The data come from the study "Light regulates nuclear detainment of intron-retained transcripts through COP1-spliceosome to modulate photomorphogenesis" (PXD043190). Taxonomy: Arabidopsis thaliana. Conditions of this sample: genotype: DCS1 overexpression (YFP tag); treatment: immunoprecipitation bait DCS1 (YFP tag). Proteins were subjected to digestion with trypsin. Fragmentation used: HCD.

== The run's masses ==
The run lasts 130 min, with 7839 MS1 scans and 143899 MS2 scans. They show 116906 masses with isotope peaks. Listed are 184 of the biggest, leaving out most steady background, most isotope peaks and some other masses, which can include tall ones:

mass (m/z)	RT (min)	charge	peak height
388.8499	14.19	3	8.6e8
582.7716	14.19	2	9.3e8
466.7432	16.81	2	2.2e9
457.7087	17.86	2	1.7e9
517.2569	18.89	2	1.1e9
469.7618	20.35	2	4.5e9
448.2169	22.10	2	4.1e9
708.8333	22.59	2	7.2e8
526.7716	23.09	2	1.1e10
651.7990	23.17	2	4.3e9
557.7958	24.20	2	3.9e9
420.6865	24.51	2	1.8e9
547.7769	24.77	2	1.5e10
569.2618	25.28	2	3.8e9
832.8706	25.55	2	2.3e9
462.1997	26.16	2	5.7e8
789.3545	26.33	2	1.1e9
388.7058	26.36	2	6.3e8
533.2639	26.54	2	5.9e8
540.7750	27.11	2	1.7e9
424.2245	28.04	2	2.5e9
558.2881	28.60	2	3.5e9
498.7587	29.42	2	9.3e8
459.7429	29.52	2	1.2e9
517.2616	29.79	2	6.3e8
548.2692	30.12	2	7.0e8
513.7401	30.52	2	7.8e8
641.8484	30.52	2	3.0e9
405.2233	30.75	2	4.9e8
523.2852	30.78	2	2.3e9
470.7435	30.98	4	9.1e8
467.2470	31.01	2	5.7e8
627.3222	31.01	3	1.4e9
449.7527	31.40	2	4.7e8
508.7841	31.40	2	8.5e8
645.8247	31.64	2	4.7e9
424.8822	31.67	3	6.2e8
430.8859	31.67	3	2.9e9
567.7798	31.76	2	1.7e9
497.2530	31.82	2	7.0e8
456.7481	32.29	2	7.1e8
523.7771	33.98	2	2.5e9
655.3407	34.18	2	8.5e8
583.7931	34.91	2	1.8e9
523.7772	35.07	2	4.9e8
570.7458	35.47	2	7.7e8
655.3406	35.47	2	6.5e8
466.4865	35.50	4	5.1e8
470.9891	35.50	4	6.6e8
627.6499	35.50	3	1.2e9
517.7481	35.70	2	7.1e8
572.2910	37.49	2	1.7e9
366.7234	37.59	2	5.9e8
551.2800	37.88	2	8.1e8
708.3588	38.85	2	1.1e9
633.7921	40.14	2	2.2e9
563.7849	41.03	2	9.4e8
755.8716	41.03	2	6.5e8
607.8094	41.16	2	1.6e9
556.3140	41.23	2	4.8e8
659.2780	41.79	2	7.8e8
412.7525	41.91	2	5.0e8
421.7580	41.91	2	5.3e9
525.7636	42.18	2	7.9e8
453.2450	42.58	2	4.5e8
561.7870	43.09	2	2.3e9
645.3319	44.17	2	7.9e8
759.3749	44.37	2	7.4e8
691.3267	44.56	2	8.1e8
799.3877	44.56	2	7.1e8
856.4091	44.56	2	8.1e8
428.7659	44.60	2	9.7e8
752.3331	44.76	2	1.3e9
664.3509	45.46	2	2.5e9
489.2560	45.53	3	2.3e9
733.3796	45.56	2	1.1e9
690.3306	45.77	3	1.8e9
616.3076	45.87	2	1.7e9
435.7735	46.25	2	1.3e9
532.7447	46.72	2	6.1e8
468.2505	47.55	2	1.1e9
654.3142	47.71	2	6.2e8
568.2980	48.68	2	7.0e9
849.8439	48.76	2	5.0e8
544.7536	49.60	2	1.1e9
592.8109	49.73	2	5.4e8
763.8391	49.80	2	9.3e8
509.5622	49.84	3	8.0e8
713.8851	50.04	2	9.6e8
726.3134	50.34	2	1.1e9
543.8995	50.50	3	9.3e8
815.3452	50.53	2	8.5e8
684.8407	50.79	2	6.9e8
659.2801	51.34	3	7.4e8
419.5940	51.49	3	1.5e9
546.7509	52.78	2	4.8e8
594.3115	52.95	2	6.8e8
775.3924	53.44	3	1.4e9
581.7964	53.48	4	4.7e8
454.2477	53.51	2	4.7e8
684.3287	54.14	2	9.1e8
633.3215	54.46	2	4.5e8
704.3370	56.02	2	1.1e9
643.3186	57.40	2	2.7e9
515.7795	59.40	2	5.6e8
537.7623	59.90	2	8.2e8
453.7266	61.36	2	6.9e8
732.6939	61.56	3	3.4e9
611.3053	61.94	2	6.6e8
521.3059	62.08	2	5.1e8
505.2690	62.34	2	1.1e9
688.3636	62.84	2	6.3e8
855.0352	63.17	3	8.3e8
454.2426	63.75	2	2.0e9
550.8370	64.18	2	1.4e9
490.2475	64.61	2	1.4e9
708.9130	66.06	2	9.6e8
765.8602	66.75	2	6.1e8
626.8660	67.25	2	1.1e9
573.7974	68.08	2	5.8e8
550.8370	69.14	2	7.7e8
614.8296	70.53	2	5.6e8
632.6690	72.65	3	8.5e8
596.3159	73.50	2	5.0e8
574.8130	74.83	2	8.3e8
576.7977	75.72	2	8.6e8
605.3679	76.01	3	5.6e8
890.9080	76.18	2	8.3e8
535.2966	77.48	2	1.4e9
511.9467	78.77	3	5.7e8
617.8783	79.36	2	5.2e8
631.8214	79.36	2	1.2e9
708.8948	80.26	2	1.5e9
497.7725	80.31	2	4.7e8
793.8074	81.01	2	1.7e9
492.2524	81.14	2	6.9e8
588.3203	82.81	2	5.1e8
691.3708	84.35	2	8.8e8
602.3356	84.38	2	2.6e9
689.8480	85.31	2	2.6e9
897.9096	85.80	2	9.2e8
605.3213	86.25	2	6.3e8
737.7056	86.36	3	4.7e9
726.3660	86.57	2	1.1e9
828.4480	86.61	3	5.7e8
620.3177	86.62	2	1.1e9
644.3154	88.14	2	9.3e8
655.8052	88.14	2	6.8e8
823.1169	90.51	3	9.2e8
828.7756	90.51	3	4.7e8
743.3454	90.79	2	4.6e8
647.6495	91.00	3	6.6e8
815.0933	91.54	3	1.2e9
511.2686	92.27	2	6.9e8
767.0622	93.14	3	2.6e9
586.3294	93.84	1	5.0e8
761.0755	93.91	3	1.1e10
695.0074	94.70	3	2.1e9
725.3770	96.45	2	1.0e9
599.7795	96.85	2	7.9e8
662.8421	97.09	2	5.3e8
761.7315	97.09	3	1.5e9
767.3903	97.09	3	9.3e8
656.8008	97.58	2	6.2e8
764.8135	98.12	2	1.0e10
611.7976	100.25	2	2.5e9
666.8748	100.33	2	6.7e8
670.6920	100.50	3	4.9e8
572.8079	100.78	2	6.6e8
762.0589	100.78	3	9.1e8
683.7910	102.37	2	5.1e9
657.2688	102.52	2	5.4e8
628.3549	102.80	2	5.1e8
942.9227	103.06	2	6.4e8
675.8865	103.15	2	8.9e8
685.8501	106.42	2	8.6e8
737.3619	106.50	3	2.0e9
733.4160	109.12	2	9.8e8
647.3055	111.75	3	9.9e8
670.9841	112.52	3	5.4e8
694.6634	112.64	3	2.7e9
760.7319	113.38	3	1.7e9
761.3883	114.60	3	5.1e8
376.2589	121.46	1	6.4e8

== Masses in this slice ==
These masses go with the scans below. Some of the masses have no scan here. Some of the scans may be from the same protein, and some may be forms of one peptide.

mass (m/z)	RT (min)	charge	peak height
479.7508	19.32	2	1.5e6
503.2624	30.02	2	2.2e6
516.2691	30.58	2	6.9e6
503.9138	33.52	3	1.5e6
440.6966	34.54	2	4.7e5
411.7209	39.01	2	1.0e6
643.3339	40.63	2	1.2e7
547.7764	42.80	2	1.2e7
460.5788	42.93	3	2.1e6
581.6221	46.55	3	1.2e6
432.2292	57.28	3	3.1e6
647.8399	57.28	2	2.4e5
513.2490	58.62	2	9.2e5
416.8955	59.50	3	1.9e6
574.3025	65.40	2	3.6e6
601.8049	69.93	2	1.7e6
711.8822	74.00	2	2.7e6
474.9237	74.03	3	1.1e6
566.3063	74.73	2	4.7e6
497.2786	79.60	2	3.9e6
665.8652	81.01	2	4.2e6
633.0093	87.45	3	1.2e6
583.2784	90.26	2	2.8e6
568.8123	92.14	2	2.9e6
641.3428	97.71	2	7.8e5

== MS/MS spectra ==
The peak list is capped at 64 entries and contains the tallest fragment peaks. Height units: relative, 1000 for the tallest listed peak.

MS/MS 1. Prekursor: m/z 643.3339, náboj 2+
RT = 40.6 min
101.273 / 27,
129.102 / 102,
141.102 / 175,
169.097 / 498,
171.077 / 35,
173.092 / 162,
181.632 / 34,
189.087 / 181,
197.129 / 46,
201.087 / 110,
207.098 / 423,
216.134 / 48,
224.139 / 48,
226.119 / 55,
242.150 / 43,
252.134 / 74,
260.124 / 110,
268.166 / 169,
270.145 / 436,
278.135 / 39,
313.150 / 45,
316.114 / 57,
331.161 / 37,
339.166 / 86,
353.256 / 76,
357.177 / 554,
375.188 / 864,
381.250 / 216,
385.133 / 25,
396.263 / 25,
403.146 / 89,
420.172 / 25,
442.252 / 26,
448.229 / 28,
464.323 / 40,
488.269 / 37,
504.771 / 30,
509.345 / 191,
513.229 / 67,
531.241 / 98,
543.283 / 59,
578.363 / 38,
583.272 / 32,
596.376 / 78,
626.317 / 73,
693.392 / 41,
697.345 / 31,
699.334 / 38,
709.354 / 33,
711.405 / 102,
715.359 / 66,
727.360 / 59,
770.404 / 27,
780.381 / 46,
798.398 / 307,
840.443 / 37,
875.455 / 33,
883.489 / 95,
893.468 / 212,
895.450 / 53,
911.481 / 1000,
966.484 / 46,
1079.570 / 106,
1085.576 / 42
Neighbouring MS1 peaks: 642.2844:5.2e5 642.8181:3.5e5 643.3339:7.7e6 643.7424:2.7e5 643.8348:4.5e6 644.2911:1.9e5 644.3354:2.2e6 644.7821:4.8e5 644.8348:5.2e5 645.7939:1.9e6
Fragment matches: {"911.481": "b9+", "375.188": "y4+", "357.177": "y4-H2O+", "169.097": "int. PA", "270.145": "int. PAT", "207.098": "y2+", "798.398": "b8+", "381.250": "int. PVAI", "893.468": "b9-H2O+", "189.087": "y2-H2O+", "141.102": "int. PA-CO", "268.166": "int. PVA", "173.092": "a2+", "260.124": "y3-H2O+", "201.087": "b2+", "1079.570": "b11+", "531.241": "b5+", "883.489": "a9+", "403.146": "b4+", "252.134": "int. PAT-H2O", "513.229": "b5-H2O+", "727.360": "b7+", "316.114": "b3+", "216.134": "int. SK", "197.129": "int. PV", "780.381": "b8-H2O+", "313.150": "int. DSK-H2O", "1085.576": "y11+", "278.135": "y3+", "488.269": "y5+", "331.161": "int. DSK", "709.354": "b7-H2O+", "504.771": "b10++", "770.404": "a8+", "396.263": "int. KPVA", "385.133": "b4-H2O+"}
Top candidate: AEDSKPVAIPATS
Conf.: secure
Runners-up: none found

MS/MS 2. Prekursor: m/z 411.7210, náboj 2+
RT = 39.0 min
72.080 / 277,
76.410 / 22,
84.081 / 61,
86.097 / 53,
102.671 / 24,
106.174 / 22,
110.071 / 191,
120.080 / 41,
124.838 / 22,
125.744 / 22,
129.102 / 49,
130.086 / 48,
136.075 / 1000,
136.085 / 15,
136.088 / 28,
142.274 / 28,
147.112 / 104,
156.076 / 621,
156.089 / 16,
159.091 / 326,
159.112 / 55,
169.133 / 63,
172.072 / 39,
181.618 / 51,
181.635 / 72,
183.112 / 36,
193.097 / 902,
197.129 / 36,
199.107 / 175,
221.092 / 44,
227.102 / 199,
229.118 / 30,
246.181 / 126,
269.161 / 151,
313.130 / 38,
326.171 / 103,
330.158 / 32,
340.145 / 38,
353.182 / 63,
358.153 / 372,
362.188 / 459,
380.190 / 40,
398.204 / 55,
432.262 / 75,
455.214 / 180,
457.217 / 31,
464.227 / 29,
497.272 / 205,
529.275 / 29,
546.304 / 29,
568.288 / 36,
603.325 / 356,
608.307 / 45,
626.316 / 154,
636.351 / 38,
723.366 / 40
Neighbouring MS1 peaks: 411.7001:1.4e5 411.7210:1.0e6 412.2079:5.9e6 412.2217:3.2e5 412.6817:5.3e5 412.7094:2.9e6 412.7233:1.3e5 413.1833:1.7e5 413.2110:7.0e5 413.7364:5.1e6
Fragment matches: {"156.076": "y1+", "362.188": "y6++", "72.080": "immonium V", "497.272": "y4+", "110.071": "immonium H", "455.214": "int. PEVE", "626.316": "y5+", "269.161": "y2+", "326.171": "b3+", "353.182": "y6-H2O++", "169.133": "a2+", "398.204": "y3+", "86.097": "immonium L/I", "608.307": "y5-H2O+", "380.190": "y3-H2O+", "723.366": "y6+", "197.129": "b2+"}
Top candidate: VPEVEIH
Conf.: secure
Runners-up: none found

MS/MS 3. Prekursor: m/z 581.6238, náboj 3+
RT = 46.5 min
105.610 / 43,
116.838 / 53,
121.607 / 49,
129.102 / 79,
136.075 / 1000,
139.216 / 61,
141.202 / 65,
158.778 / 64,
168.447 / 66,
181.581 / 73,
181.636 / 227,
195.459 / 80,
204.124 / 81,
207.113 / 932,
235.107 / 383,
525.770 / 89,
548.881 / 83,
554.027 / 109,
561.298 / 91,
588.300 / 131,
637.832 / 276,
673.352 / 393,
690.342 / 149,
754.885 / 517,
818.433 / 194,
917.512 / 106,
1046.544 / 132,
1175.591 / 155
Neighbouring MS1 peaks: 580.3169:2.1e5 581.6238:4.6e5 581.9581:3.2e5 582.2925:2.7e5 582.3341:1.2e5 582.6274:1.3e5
Fragment matches: {"136.075": "immonium Y", "207.113": "a2+", "754.885": "y13++", "673.352": "y12++", "235.107": "b2+", "637.832": "y11++", "818.433": "y7+", "1175.591": "y10+", "690.342": "y6+", "1046.544": "y9+", "588.300": "y10++", "917.512": "y8+", "561.298": "y5+", "129.102": "y1-H2O+"}
Top candidate: AYYAVEEVKENATQK
Conf.: secure
Runners-up: none found

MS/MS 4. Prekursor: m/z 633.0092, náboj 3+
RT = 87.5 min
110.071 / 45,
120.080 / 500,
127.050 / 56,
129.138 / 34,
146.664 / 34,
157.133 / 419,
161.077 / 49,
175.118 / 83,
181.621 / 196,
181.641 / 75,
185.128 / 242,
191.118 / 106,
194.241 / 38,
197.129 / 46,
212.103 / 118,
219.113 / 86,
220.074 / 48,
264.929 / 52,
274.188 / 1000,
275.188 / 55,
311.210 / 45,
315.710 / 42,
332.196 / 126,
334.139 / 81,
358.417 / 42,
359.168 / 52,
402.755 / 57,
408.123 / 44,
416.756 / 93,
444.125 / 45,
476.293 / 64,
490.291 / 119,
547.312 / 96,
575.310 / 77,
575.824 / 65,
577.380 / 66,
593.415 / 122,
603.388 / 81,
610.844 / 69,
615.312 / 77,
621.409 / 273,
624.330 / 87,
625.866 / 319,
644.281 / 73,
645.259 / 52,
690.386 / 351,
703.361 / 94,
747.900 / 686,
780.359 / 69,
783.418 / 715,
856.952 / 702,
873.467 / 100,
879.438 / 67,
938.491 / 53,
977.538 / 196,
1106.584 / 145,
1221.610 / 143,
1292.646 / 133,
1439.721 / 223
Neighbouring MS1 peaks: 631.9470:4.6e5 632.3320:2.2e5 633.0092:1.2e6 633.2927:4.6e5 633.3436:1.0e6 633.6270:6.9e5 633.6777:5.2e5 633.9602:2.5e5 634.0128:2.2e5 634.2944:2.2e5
Fragment matches: {"274.188": "y2+", "783.418": "y14++", "856.952": "y15++", "747.900": "y13++", "120.080": "immonium F", "157.133": "a2+", "690.386": "b13++", "625.866": "y11++", "185.128": "b2+", "332.196": "b3+", "191.118": "int. FA-CO", "219.113": "int. FA", "175.118": "y1+", "334.139": "int. FAD", "615.312": "y5+", "197.129": "int. PV"}
Top candidate: ALFADEPVVIARPEDVR
Conf.: secure
Runners-up: none found

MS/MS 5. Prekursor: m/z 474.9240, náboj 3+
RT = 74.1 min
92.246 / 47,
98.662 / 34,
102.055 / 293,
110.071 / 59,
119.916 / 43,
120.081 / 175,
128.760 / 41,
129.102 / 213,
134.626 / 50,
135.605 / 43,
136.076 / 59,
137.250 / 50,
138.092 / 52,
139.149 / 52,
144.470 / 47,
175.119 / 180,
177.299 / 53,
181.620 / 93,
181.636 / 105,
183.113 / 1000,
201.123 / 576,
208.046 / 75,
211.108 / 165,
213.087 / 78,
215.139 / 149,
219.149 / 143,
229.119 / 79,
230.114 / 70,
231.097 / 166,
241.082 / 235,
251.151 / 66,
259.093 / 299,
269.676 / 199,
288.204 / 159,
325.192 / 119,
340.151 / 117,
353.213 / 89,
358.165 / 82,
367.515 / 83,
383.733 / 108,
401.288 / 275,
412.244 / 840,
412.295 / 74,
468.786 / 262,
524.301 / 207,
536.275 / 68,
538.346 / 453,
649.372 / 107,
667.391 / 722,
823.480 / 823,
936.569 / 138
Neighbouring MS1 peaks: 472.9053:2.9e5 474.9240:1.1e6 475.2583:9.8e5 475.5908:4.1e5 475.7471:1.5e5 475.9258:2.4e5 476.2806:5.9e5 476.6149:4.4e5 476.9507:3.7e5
Fragment matches: {"412.244": "y7++", "823.480": "y7+", "667.391": "y5+", "201.123": "a2+", "538.346": "y4+", "259.093": "int. EE", "102.055": "a1+", "401.288": "y3+", "468.786": "y8++", "241.082": "int. EE-H2O", "524.301": "y9-H2O++", "269.676": "y4++", "175.119": "y1+", "231.097": "int. EE-CO", "211.108": "b2-H2O+", "288.204": "y2+", "936.569": "y8+", "325.192": "y5-H2O++", "340.151": "b3-H2O+", "383.733": "y6++", "358.165": "b3+", "229.119": "b2+", "251.151": "int. HL", "110.071": "immonium H"}
Top candidate: EVEEIGVEHLLR
Conf.: secure
Runners-up: none found

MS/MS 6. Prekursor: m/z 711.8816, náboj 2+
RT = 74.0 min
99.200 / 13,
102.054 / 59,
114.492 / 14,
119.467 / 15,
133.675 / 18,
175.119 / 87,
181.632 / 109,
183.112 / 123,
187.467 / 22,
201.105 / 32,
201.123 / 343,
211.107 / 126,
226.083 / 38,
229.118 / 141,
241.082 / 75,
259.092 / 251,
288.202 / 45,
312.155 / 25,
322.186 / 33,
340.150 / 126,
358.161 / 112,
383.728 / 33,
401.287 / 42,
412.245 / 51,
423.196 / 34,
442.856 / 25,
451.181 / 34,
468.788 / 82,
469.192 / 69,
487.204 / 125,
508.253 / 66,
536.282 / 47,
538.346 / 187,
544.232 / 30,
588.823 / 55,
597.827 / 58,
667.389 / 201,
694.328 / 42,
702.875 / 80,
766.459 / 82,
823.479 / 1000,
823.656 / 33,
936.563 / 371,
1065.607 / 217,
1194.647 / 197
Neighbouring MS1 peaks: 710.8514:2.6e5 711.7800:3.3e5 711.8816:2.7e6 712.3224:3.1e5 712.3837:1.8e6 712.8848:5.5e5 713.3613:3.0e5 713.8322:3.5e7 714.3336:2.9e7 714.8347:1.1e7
The same neutral mass as scan 5, at another charge and at about the same time. Recurring here: scan 5's y3+, y4+, y5+, y6++, y7+, y7++, y8+ and y8++.
Fragment matches: {"823.479": "y7+", "936.563": "y8+", "201.123": "a2+", "259.092": "int. EE", "1065.607": "y9+", "667.389": "y5+", "1194.647": "y10+", "538.346": "y4+", "229.118": "b2+", "211.107": "b2-H2O+", "340.150": "b3-H2O+", "487.204": "b4+", "358.161": "b3+", "175.119": "y1+", "468.788": "y8++", "766.459": "y6+", "702.875": "p-H2O++", "241.082": "int. EE-H2O", "469.192": "b4-H2O+", "102.054": "a1+", "597.827": "y10++", "588.823": "y10-H2O++", "412.245": "y7++", "288.202": "y2+", "401.287": "y3+", "423.196": "int. GVEH", "383.728": "y6++"}
Top candidate: EVEEIGVEHLLR
Conf.: secure
Runners-up: none found

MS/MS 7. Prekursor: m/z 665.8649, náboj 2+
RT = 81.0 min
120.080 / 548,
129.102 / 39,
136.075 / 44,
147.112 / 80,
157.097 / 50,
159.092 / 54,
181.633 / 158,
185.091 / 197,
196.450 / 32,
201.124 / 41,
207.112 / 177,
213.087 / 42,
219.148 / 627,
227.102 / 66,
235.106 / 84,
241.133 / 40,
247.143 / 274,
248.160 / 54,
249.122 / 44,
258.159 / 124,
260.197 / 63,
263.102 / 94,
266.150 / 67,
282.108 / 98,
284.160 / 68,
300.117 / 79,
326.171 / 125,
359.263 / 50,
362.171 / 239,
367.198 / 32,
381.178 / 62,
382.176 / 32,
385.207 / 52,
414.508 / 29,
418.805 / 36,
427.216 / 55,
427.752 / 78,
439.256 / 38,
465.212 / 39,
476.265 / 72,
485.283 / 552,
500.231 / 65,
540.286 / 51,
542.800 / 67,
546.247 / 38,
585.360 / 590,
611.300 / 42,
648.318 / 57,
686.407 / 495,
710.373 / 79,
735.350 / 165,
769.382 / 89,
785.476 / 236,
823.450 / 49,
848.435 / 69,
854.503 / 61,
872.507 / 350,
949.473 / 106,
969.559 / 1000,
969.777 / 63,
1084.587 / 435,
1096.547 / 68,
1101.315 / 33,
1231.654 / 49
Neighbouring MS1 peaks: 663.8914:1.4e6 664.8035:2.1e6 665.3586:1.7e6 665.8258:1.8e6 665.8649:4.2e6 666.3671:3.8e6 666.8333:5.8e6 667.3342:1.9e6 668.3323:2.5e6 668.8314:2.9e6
Fragment matches: {"969.559": "y9+", "219.148": "a2+", "585.360": "y5+", "485.283": "y9++", "120.080": "immonium F", "686.407": "y6+", "1084.587": "y10+", "872.507": "y8+", "247.143": "b2+", "362.171": "b3+", "785.476": "y7+", "185.091": "int. PS", "326.171": "int. PEV", "282.108": "int. DPS-H2O", "263.102": "int. FD", "235.106": "int. FD-CO", "147.112": "y1+", "300.117": "int. DPS", "427.752": "y8-H2O++", "284.160": "int. PSV", "542.800": "y10++", "266.150": "int. PSV-H2O", "227.102": "int. PE", "260.197": "y2+", "854.503": "y8-H2O+", "427.216": "int. VTPE", "385.207": "int. PSVT", "157.097": "int. PS-CO", "359.263": "y3+", "1231.654": "y11+", "611.300": "int. PSVTPE", "213.087": "int. DP", "201.124": "int. VT", "129.102": "y1-H2O+", "439.256": "int. PEVL"}
Top candidate: VFDPSVTPEVLK
Conf.: secure
Runners-up: none found

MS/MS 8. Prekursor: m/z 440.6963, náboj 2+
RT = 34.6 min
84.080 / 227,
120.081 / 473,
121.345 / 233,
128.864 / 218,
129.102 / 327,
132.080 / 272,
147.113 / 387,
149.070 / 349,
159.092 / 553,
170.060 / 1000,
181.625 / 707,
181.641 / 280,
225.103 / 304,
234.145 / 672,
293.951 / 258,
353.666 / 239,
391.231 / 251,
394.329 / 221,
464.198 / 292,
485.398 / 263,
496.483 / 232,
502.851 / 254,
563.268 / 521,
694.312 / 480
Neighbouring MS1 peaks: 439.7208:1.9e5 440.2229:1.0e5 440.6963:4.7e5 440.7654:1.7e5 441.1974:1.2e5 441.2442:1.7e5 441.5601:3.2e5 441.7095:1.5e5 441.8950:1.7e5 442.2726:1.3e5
Fragment matches: {"234.145": "y2+", "159.092": "immonium W", "563.268": "y5+", "694.312": "y6+", "147.113": "y1+", "129.102": "y1-H2O+", "464.198": "y4+", "84.080": "immonium K-NH3"}
Top candidate: WMVDDSK
Conf.: secure
Runners-up: none found

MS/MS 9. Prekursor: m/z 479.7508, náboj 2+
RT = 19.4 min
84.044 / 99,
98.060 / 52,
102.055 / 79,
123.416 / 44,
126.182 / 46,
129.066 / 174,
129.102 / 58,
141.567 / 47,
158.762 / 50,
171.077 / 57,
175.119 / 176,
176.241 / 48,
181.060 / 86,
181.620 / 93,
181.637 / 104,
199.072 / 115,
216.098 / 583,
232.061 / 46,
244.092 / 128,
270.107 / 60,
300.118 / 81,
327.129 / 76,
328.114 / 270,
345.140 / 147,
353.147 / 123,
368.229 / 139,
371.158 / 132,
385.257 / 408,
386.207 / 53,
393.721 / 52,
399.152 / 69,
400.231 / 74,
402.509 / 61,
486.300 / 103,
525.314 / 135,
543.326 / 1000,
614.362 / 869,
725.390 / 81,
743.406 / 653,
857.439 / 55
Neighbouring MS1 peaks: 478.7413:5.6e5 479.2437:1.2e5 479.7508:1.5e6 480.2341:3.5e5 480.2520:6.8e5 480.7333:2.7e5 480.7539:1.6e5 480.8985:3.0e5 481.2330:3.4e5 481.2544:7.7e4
Fragment matches: {"543.326": "y5+", "614.362": "y6+", "743.406": "y7+", "216.098": "b2+", "385.257": "y3+", "328.114": "b3-NH3+", "175.119": "y1+", "129.066": "int. AG", "345.140": "b3+", "368.229": "y3-NH3+", "525.314": "y5-H2O+", "244.092": "int. NE", "199.072": "b2-NH3+", "486.300": "y4+", "84.044": "immonium E-H2O", "725.390": "y7-H2O+", "102.055": "immonium E", "327.129": "b3-H2O+", "399.152": "b4-NH3+", "857.439": "y8+"}
Top candidate: TNEAGTPLR
Conf.: secure
Runners-up: none found

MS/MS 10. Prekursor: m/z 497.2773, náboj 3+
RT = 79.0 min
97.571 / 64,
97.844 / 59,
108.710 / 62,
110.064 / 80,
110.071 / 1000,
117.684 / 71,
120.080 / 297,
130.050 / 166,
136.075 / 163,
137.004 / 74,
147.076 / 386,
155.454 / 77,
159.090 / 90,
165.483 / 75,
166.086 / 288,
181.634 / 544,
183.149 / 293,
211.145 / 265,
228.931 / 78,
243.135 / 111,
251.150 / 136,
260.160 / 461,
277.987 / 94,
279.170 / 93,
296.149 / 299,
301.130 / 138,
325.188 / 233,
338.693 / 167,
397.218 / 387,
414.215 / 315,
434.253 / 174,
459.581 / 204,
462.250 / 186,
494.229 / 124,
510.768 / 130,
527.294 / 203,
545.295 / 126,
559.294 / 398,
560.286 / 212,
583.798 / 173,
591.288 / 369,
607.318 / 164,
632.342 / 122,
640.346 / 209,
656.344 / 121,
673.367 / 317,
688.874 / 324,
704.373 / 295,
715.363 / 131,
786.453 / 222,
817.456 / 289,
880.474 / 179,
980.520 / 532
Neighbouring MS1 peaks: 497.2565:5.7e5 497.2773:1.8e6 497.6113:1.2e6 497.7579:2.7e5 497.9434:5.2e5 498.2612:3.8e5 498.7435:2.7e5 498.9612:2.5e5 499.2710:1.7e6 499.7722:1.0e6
Fragment matches: {"110.071": "immonium H", "260.160": "y2+", "397.218": "y3+", "147.076": "y1+", "591.288": "int. PLNHE", "688.874": "y11++", "673.367": "y5+", "414.215": "int. LYH", "704.373": "b6+", "183.149": "a2+", "817.456": "b7+", "211.145": "b2+", "325.188": "int. PLN", "786.453": "y6+", "560.286": "y4+", "640.346": "y10++", "459.581": "y11+++", "527.294": "int. ILYH", "462.250": "int. PLNH", "583.798": "y9++", "130.050": "y1-NH3+", "607.318": "b10-NH3++", "136.075": "immonium Y", "301.130": "int. YH", "251.150": "int. HL", "656.344": "y5-NH3+", "243.135": "y2-NH3+"}
Top candidate: LPLNHEILYHLQ
Conf.: secure
Runners-up: none found

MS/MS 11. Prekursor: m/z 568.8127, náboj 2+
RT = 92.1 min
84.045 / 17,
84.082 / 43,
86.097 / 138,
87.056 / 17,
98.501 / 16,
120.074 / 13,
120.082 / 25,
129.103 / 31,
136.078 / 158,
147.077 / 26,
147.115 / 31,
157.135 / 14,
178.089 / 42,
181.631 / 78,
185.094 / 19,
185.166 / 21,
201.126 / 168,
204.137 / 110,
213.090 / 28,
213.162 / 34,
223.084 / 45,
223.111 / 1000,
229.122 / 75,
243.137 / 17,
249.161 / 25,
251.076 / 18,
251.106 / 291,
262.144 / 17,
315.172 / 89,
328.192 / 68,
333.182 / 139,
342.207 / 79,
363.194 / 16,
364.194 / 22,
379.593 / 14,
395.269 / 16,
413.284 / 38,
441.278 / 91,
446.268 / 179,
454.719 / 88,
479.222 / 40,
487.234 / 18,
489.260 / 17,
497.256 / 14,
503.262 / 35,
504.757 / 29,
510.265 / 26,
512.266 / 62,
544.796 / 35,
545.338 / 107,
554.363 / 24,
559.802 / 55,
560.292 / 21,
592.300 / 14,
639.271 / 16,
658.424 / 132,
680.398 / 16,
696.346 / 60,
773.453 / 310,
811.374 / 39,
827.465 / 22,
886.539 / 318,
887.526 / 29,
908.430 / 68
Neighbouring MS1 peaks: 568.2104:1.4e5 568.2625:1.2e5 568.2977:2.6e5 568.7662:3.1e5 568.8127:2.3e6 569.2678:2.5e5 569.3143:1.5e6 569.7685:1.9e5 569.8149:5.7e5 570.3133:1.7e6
Fragment matches: {"223.111": "a2+", "886.539": "y8+", "773.453": "y7+", "251.106": "b2+", "446.268": "y4+", "201.126": "int. LD-CO", "136.078": "immonium Y", "333.182": "y3+", "86.097": "immonium L/I", "658.424": "y6+", "204.137": "y2+", "545.338": "y5+", "441.278": "int. LDLV", "315.172": "y3-H2O+", "342.207": "int. LDL", "229.122": "int. LD", "328.192": "int. DLV", "84.082": "immonium K-NH3", "479.222": "b4+", "213.162": "int. LV", "147.115": "y1+", "129.103": "y1-H2O+", "364.194": "b3+", "185.166": "int. LV-CO", "84.045": "immonium E-H2O", "243.137": "int. IE"}
Top candidate: SYLDLVIEGK
Conf.: secure
Runners-up: none found

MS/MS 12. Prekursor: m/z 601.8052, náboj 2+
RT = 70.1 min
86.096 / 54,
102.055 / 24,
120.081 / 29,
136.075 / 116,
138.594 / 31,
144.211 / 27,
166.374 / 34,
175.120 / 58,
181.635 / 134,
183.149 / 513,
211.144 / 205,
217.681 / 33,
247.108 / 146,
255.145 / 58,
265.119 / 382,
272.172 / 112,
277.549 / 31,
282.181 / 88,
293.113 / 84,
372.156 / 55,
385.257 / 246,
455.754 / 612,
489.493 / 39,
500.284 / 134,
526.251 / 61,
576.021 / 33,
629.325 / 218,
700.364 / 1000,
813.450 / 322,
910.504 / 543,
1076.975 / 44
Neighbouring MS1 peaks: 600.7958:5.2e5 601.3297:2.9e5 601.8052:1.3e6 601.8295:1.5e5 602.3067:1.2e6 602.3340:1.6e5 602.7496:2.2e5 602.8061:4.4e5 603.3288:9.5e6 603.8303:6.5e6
Fragment matches: {"700.364": "y6+", "455.754": "y8++", "910.504": "y8+", "183.149": "int. PI-CO", "265.119": "a2+", "813.450": "y7+", "385.257": "y3+", "629.325": "y5+", "211.144": "int. PI", "500.284": "y4+", "136.075": "immonium Y", "272.172": "y2+", "282.181": "int. PIA", "293.113": "b2+", "526.251": "int. PIAED", "175.120": "y1+", "255.145": "y2-NH3+", "372.156": "b3-H2O+", "86.096": "immonium L/I", "102.055": "a1+"}
Top candidate: EYPIAEDLPR
Conf.: secure
Runners-up: none found

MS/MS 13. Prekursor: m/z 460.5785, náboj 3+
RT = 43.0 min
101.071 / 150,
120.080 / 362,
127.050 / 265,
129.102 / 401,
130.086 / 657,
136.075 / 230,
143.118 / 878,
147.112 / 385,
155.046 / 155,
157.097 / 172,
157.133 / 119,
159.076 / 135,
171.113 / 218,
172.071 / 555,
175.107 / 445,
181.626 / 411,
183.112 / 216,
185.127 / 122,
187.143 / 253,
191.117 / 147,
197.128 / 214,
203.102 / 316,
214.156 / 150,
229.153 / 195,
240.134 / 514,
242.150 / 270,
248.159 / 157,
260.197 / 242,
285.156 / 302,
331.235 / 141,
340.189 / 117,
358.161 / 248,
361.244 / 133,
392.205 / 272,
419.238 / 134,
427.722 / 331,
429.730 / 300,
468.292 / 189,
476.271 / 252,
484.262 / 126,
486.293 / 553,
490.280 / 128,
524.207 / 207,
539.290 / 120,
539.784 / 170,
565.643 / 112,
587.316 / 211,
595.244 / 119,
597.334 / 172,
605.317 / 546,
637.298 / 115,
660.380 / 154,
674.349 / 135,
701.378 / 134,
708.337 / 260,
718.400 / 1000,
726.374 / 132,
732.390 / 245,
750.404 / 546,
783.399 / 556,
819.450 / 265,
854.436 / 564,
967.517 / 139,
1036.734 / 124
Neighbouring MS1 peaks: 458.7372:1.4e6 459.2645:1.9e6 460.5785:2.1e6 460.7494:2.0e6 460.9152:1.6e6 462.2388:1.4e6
Fragment matches: {"130.086": "y1-NH3+", "854.436": "y8+", "783.399": "b8+", "172.071": "b2+", "129.102": "y1-H2O+", "147.112": "y1+", "427.722": "y8++", "285.156": "b3+", "392.205": "y7++", "242.150": "int. LAG", "260.197": "y2+", "468.292": "y4+", "597.334": "b6+", "539.784": "y10-NH3++", "155.046": "b2-NH3+", "101.071": "immonium Q", "331.235": "y3+", "967.517": "y9+", "726.374": "y6+", "484.262": "y9++", "539.290": "y10-H2O++"}
Top candidate: GNLQLAGEEHALK
Conf.: secure
Runners-up: none found

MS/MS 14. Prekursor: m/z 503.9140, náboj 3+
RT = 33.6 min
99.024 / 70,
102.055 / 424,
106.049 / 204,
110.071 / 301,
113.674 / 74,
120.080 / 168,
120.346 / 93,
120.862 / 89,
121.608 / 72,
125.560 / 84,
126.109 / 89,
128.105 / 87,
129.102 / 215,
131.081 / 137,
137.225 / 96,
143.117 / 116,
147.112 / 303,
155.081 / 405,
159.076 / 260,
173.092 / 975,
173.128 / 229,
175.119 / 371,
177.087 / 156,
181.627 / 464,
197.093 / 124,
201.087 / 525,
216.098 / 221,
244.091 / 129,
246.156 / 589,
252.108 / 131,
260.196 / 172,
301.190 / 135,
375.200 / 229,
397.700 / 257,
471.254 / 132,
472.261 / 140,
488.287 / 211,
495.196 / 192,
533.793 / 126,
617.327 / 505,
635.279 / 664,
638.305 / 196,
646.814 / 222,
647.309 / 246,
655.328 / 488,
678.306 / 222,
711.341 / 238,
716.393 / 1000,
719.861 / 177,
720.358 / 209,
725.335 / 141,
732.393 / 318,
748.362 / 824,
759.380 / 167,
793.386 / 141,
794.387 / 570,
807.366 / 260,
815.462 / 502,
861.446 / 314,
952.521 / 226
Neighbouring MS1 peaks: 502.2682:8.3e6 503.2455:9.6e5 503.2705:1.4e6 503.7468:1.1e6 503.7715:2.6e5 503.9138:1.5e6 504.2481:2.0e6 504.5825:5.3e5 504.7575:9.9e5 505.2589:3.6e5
Fragment matches: {"716.393": "y6+", "173.092": "a2+", "246.156": "y2+", "201.087": "b2+", "617.327": "y5+", "815.462": "y7+", "655.328": "y11++", "102.055": "immonium E", "175.119": "y1+", "110.071": "immonium H", "711.341": "y12-NH3++", "375.200": "y3+", "952.521": "y8+", "646.814": "y11-NH3++", "216.098": "int. EN-CO", "488.287": "y4+", "495.196": "int. NENH", "471.254": "y4-NH3+", "252.108": "int. NH", "244.091": "int. EN", "533.793": "y9++"}
Top candidate: AENENHVVELEAR
Conf.: secure
Runners-up: none found

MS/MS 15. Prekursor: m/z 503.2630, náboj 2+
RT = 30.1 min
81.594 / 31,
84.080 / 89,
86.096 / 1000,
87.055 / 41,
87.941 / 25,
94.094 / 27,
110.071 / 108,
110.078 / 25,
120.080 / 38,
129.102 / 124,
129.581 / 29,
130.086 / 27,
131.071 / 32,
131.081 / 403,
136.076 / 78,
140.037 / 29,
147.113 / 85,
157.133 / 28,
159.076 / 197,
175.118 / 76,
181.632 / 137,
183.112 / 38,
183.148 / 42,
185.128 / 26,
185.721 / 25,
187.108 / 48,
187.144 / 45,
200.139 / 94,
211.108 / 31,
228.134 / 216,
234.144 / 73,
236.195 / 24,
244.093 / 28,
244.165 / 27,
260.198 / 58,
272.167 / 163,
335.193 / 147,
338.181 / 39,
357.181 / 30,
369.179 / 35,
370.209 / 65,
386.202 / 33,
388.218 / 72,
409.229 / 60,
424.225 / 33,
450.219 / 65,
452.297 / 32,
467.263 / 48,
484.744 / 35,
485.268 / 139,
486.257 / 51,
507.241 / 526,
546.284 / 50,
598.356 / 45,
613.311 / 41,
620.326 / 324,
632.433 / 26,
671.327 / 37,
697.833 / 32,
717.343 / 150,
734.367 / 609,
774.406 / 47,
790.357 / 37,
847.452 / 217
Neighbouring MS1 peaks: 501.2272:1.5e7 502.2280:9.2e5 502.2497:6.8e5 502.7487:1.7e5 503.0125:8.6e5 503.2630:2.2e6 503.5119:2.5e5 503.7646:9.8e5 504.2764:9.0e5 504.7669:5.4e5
Fragment matches: {"86.096": "immonium L/I", "734.367": "y7+", "507.241": "y5+", "131.081": "a2+", "620.326": "y6+", "847.452": "y8+", "228.134": "int. IN", "159.076": "b2+", "717.343": "y7-NH3+", "335.193": "y3+", "129.102": "y1-H2O+", "200.139": "int. IN-CO", "84.080": "immonium K-NH3", "147.113": "y1+", "234.144": "y2+", "450.219": "y4+", "87.055": "immonium N", "369.179": "b4-NH3+", "424.225": "y8++", "386.202": "b4+", "157.133": "int. AI-CO", "244.165": "a3+", "130.086": "y1-NH3+", "185.128": "int. AI"}
Top candidate: SAINIGDTSK
Conf.: secure
Runners-up: none found

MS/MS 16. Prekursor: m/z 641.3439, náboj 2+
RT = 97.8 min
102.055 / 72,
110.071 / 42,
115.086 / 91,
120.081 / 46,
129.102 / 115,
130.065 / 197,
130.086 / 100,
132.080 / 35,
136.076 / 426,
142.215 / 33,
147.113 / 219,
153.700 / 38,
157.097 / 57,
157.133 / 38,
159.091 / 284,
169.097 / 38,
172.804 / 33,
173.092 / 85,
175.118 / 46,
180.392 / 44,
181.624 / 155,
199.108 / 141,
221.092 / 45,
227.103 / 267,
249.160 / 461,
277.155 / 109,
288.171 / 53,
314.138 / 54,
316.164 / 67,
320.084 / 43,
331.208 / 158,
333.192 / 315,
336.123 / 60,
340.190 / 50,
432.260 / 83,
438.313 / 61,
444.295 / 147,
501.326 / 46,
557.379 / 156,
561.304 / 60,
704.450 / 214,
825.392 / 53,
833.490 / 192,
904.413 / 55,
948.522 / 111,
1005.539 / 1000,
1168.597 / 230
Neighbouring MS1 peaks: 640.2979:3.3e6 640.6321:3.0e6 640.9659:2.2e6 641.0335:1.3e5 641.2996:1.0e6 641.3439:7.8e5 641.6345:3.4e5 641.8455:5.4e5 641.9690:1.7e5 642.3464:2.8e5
Fragment matches: {"1005.539": "y9+", "249.160": "a2+", "136.076": "immonium Y", "1168.597": "y10+", "704.450": "y6+", "833.490": "y7+", "331.208": "y3+", "557.379": "y5+", "444.295": "y4+", "129.102": "int. GV-CO", "948.522": "y8+", "277.155": "b2+", "102.055": "immonium E", "316.164": "b3-H2O+", "336.123": "int. YGD", "157.097": "int. GV", "175.118": "y1+", "120.081": "immonium F", "221.092": "int. YG"}
Top candidate: LYGDEFLLGVR
Conf.: secure
Runners-up: none found

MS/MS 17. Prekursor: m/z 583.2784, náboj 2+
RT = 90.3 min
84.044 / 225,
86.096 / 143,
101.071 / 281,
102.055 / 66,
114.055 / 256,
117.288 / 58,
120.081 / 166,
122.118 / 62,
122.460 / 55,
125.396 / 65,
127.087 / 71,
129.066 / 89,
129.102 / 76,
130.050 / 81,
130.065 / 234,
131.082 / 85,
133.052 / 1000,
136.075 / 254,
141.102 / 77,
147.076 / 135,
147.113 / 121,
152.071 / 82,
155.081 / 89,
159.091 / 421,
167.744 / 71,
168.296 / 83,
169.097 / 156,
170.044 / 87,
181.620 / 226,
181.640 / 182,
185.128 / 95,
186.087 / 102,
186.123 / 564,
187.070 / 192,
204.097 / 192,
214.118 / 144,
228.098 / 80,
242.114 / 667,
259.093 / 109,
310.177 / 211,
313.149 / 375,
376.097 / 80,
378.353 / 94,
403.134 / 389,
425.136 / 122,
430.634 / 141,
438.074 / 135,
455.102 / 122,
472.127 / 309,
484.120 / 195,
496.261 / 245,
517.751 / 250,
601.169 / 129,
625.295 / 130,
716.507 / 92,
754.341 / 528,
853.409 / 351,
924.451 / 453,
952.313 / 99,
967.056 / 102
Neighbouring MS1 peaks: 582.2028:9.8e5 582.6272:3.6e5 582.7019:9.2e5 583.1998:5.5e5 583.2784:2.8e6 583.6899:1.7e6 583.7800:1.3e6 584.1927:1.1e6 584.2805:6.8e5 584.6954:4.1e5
Fragment matches: {"242.114": "b2+", "754.341": "y5+", "924.451": "y7+", "159.091": "immonium W", "313.149": "b3+", "853.409": "y6+", "101.071": "immonium Q", "114.055": "b1+", "136.075": "immonium Y", "517.751": "y8-H2O++", "496.261": "y3+", "84.044": "immonium E-H2O", "310.177": "y2+", "214.118": "a2+", "625.295": "y4+", "147.113": "y1+", "129.102": "y1-H2O+", "102.055": "immonium E"}
Top candidate: [Acetyl]-AQAVEEWYK
Conf.: secure
Runners-up: none found

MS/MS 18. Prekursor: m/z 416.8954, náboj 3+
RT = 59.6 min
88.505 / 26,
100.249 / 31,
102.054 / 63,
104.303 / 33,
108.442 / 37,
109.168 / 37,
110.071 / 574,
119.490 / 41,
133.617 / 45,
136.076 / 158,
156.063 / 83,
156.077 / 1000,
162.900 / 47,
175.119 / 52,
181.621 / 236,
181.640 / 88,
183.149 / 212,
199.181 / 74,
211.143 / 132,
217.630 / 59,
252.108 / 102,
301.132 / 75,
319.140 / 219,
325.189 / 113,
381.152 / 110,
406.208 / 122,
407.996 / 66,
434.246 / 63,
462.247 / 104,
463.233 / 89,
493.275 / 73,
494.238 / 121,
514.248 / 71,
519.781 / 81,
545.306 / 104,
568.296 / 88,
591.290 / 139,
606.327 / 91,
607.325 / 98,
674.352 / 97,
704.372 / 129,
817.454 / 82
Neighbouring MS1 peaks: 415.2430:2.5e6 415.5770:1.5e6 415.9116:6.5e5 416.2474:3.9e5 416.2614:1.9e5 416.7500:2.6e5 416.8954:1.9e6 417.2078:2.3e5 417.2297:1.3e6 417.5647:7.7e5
Compared with scan 10, the neutral mass is about 241.15 Da lighter. Shared peaks include scan 10's b2+, b6+ and b7+. Moved by the same mass, divided by the ion's charge: that scan's y3+ to 156.077 (y1+ here), y4+ to 319.140 (y2+ here), y6+ to 545.306 (y4+ here), y9++ to 463.233 (y7++ here), y11++ to 568.296 (y9++ here).
Fragment matches: {"156.077": "y1+", "110.071": "immonium H", "319.140": "y2+", "183.149": "a2+", "136.076": "immonium Y", "591.290": "int. PLNHE", "211.143": "b2+", "704.372": "b6+", "406.208": "y6++", "494.238": "int. LNHE", "325.189": "int. PLN", "381.152": "int. NHE", "545.306": "y4+", "462.247": "int. PLNH", "252.108": "int. NH", "674.352": "y5+", "463.233": "y7++", "568.296": "y9++", "817.454": "b7+", "301.132": "y2-H2O+", "493.275": "int. HEIL", "102.054": "immonium E"}
Top candidate: LPLNHEILYH
Conf.: secure
Runners-up: none found

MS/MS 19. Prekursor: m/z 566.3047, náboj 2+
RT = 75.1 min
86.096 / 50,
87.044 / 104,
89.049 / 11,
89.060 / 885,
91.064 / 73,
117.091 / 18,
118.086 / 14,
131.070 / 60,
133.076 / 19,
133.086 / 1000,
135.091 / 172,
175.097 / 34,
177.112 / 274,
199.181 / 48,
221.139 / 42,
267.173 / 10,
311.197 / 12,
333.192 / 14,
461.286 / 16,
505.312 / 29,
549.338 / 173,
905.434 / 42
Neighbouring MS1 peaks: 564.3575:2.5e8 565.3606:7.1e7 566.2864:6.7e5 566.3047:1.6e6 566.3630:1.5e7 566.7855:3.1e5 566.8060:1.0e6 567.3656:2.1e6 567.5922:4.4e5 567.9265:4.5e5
Fragment matches: {"86.096": "immonium L/I", "199.181": "a2+", "905.434": "y7+", "333.192": "y2+"}
Top candidate: LIDTLQDWK
Conf.: probable
Runners-up: none found

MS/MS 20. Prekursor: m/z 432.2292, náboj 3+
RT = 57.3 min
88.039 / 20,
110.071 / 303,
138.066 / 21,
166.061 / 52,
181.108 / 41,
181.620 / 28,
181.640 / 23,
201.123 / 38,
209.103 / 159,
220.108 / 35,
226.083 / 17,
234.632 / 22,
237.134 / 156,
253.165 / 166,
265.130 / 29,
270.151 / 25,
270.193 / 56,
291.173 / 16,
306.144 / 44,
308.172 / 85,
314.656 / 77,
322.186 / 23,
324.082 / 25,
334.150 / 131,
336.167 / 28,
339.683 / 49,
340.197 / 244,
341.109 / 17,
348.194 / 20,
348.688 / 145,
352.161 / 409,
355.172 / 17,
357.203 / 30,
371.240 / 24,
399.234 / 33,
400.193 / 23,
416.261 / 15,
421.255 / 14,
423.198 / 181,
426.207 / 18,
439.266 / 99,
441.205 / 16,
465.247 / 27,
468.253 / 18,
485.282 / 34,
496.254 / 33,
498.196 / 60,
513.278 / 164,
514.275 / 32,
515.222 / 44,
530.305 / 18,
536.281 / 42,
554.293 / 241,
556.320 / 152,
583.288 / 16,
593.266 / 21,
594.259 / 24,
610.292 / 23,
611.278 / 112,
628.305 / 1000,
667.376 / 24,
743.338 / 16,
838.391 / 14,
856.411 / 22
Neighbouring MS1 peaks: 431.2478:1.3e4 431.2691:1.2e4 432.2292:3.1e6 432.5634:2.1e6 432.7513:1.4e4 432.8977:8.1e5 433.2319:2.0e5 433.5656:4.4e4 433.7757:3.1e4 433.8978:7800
Fragment matches: {"628.305": "b5+", "352.161": "int. DVH", "110.071": "immonium H", "340.197": "y3+", "554.293": "y5+", "423.198": "int. DVHA", "253.165": "b2-NH3+", "513.278": "b4+", "209.103": "int. HA", "237.134": "int. VH", "611.278": "b5-NH3+", "439.266": "y4+", "308.172": "int. VHA", "314.656": "b5++", "270.193": "b2+", "306.144": "b5-NH3++", "515.222": "int. REND", "536.281": "y5-H2O+", "181.108": "int. HA-CO", "485.282": "a4+", "496.254": "b4-NH3+", "399.234": "b3+", "465.247": "int. LDVH", "667.376": "y6+", "371.240": "a3+", "610.292": "b5-H2O+", "322.186": "y3-H2O+", "400.193": "int. REN", "856.411": "b7+", "88.039": "immonium D", "421.255": "y4-H2O+"}
Top candidate: LRENDLDVHAL
Conf.: secure
Runners-up: none found

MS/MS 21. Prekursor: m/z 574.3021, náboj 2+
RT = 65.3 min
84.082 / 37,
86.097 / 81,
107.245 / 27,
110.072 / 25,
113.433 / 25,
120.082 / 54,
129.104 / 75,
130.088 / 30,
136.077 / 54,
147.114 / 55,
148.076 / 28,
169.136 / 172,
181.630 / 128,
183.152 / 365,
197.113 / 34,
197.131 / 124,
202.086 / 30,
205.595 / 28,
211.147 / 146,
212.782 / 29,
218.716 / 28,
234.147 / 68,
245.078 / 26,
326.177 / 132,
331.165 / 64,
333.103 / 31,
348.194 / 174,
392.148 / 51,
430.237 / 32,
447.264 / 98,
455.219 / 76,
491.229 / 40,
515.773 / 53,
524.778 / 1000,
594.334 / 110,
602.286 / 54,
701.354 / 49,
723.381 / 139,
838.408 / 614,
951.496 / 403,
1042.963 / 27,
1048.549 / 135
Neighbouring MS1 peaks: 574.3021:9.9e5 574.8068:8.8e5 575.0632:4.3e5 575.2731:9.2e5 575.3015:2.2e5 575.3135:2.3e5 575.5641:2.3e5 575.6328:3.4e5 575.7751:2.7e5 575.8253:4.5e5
Fragment matches: {"524.778": "y9++", "838.408": "y7+", "951.496": "y8+", "183.152": "int. PL-CO", "348.194": "y3+", "169.136": "a2+", "211.147": "int. PL", "723.381": "y6+", "1048.549": "y9+", "326.177": "int. PLD", "197.131": "b2+", "594.334": "y5+", "447.264": "y4+", "86.097": "immonium L/I", "455.219": "int. PLDE", "129.104": "y1-H2O+", "234.147": "y2+", "331.165": "y3-NH3+", "147.114": "y1+", "120.082": "immonium F", "515.773": "y9-H2O++", "701.354": "b6+", "84.082": "immonium K-NH3", "430.237": "y4-NH3+", "130.088": "y1-NH3+", "202.086": "int. NS"}
Top candidate: VPLDEFVNSK
Conf.: secure
Runners-up: none found

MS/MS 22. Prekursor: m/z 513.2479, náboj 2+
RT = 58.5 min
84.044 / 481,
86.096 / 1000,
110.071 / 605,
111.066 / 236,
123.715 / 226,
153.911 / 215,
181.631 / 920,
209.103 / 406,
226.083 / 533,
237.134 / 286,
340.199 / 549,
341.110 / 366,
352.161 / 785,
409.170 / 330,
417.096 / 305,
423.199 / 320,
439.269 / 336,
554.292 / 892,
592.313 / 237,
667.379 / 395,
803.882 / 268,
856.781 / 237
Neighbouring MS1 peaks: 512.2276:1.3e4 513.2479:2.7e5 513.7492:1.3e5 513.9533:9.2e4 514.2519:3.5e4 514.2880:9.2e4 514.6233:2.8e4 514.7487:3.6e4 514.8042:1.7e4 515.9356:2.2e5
Relative to scan 20, this peptide measures about 269.18 Da lighter. Recurring here: that scan's y3+, y4+, y5+ and y6+.
Fragment matches: {"86.096": "immonium L/I", "554.292": "y5+", "352.161": "int. DVH", "110.071": "immonium H", "340.199": "y3+", "226.083": "b2-H2O+", "84.044": "immonium E-H2O", "209.103": "int. HA", "667.379": "y6+", "341.110": "b3-H2O+", "439.269": "y4+", "423.199": "int. DVHA", "237.134": "int. VH"}
Top candidate: ENDLDVHAL
Conf.: secure
Runners-up: none found

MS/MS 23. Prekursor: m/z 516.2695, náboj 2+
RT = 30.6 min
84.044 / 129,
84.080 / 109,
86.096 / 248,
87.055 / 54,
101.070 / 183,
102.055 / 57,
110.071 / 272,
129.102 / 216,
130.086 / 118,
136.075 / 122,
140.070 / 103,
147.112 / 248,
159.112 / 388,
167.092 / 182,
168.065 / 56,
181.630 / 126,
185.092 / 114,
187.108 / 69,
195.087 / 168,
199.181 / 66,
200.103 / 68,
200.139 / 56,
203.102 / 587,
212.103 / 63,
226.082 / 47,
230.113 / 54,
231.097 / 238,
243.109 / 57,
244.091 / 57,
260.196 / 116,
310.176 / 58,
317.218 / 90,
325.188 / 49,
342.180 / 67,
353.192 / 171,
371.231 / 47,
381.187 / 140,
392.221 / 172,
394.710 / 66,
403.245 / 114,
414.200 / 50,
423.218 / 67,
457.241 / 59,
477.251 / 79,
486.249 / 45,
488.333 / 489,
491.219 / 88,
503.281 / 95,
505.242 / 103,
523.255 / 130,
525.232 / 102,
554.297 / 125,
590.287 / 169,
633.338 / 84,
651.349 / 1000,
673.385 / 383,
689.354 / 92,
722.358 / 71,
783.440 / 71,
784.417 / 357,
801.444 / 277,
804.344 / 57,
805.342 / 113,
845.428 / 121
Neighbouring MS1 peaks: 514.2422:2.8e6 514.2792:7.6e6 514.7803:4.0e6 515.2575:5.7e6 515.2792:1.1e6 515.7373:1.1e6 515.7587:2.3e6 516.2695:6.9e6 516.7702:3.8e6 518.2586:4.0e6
Fragment matches: {"203.102": "a2+", "673.385": "y6+", "784.417": "y7-NH3+", "801.444": "y7+", "147.112": "y1+", "86.096": "immonium L/I", "231.097": "b2+", "129.102": "y1-H2O+", "101.070": "immonium Q", "392.221": "y7-H2O++", "84.044": "immonium E-H2O", "130.086": "y1-NH3+", "260.196": "y2+", "84.080": "immonium K-NH3", "503.281": "y4+", "783.440": "y7-H2O+", "102.055": "immonium E", "87.055": "immonium N", "414.200": "int. GLNE", "371.231": "y3-H2O+", "486.249": "y4-NH3+"}
Top candidate: TEQGLNELK
Conf.: secure
Runners-up: none found
Likely also present: GATLVVSGDGR, charge 2, m/z 516.28; its peaks: b3+ 230.113, y5+ 491.219, y6+ 590.287, y7+ 689.354

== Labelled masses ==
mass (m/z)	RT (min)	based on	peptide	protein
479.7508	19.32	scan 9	TNEAGTPLR	VTE1
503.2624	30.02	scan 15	SAINIGDTSK	UPL3
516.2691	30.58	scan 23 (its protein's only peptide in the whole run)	TEQGLNELK	PDE318 (rests on one peptide)
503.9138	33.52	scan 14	AENENHVVELEAR	VTE1
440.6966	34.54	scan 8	WMVDDSK	IPUT1
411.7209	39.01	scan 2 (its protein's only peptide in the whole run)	VPEVEIH	Uncharacterized protein (A0A5S9WTA8) (rests on one peptide)
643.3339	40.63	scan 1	AEDSKPVAIPATS	RPN8A
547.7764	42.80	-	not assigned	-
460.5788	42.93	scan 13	GNLQLAGEEHALK	NTF2B
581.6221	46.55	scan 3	AYYAVEEVKENATQK	RPN8A (or a close relative)
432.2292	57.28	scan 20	LRENDLDVHAL	RPN8A (or a close relative)
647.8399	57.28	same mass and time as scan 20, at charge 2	LRENDLDVHAL	RPN8A (or a close relative)
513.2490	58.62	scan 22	ENDLDVHAL	RPN8A (or a close relative)
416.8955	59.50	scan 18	LPLNHEILYH	RPN8A (or a close relative)
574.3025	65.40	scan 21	VPLDEFVNSK	UPL3
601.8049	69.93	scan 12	EYPIAEDLPR	At1g70730
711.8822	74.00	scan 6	EVEEIGVEHLLR	RPN8A (or a close relative)
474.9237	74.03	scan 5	EVEEIGVEHLLR	RPN8A (or a close relative)
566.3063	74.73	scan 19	LIDTLQDWK	At4g39970
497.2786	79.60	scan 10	LPLNHEILYHLQ	RPN8A (or a close relative)
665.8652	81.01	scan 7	VFDPSVTPEVLK	IPUT1
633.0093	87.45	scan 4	ALFADEPVVIARPEDVR	DER2.1
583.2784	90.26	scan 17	[Acetyl]-AQAVEEWYK	DER2.1 (or a close relative)
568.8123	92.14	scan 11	SYLDLVIEGK	RPN8A
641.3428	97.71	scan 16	LYGDEFLLGVR	IPUT1

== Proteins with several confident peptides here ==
- Scans 1, 3, 5, 6, 10, 11, 18, 20 and 22: 8 peptides of 26S proteasome non-ATPase regulatory subunit 7 homolog A (RPN8A, O24412). These scans cover residues 108-118, 144-158, 174-185, 218-239 and 296-308 of its 308 residues. 6 of the peptides could also come from a close relative.
- Scans 4 and 17: 2 peptides of Derlin-2.1 (DER2.1, Q8VZ96). These scans cover residues 2-10 and 216-232 of its 244 residues. 1 of the peptides could also come from a close relative.
- Scans 7, 8 and 16: 3 peptides of Inositol phosphorylceramide glucuronosyltransferase 1 (IPUT1, Q8GWB7). These scans cover residues 37-47, 199-210 and 237-243 of its 537 residues.
- Scans 9 and 14: 2 peptides of Tocopherol cyclase, chloroplastic (VTE1, Q94FY7). These scans cover residues 373-394 of its 488 residues.
- Scans 15 and 21: 2 peptides of E3 ubiquitin-protein ligase UPL3 (UPL3, Q6WWW4). These scans cover residues 1012-1021 and 1379-1388 of its 1888 residues.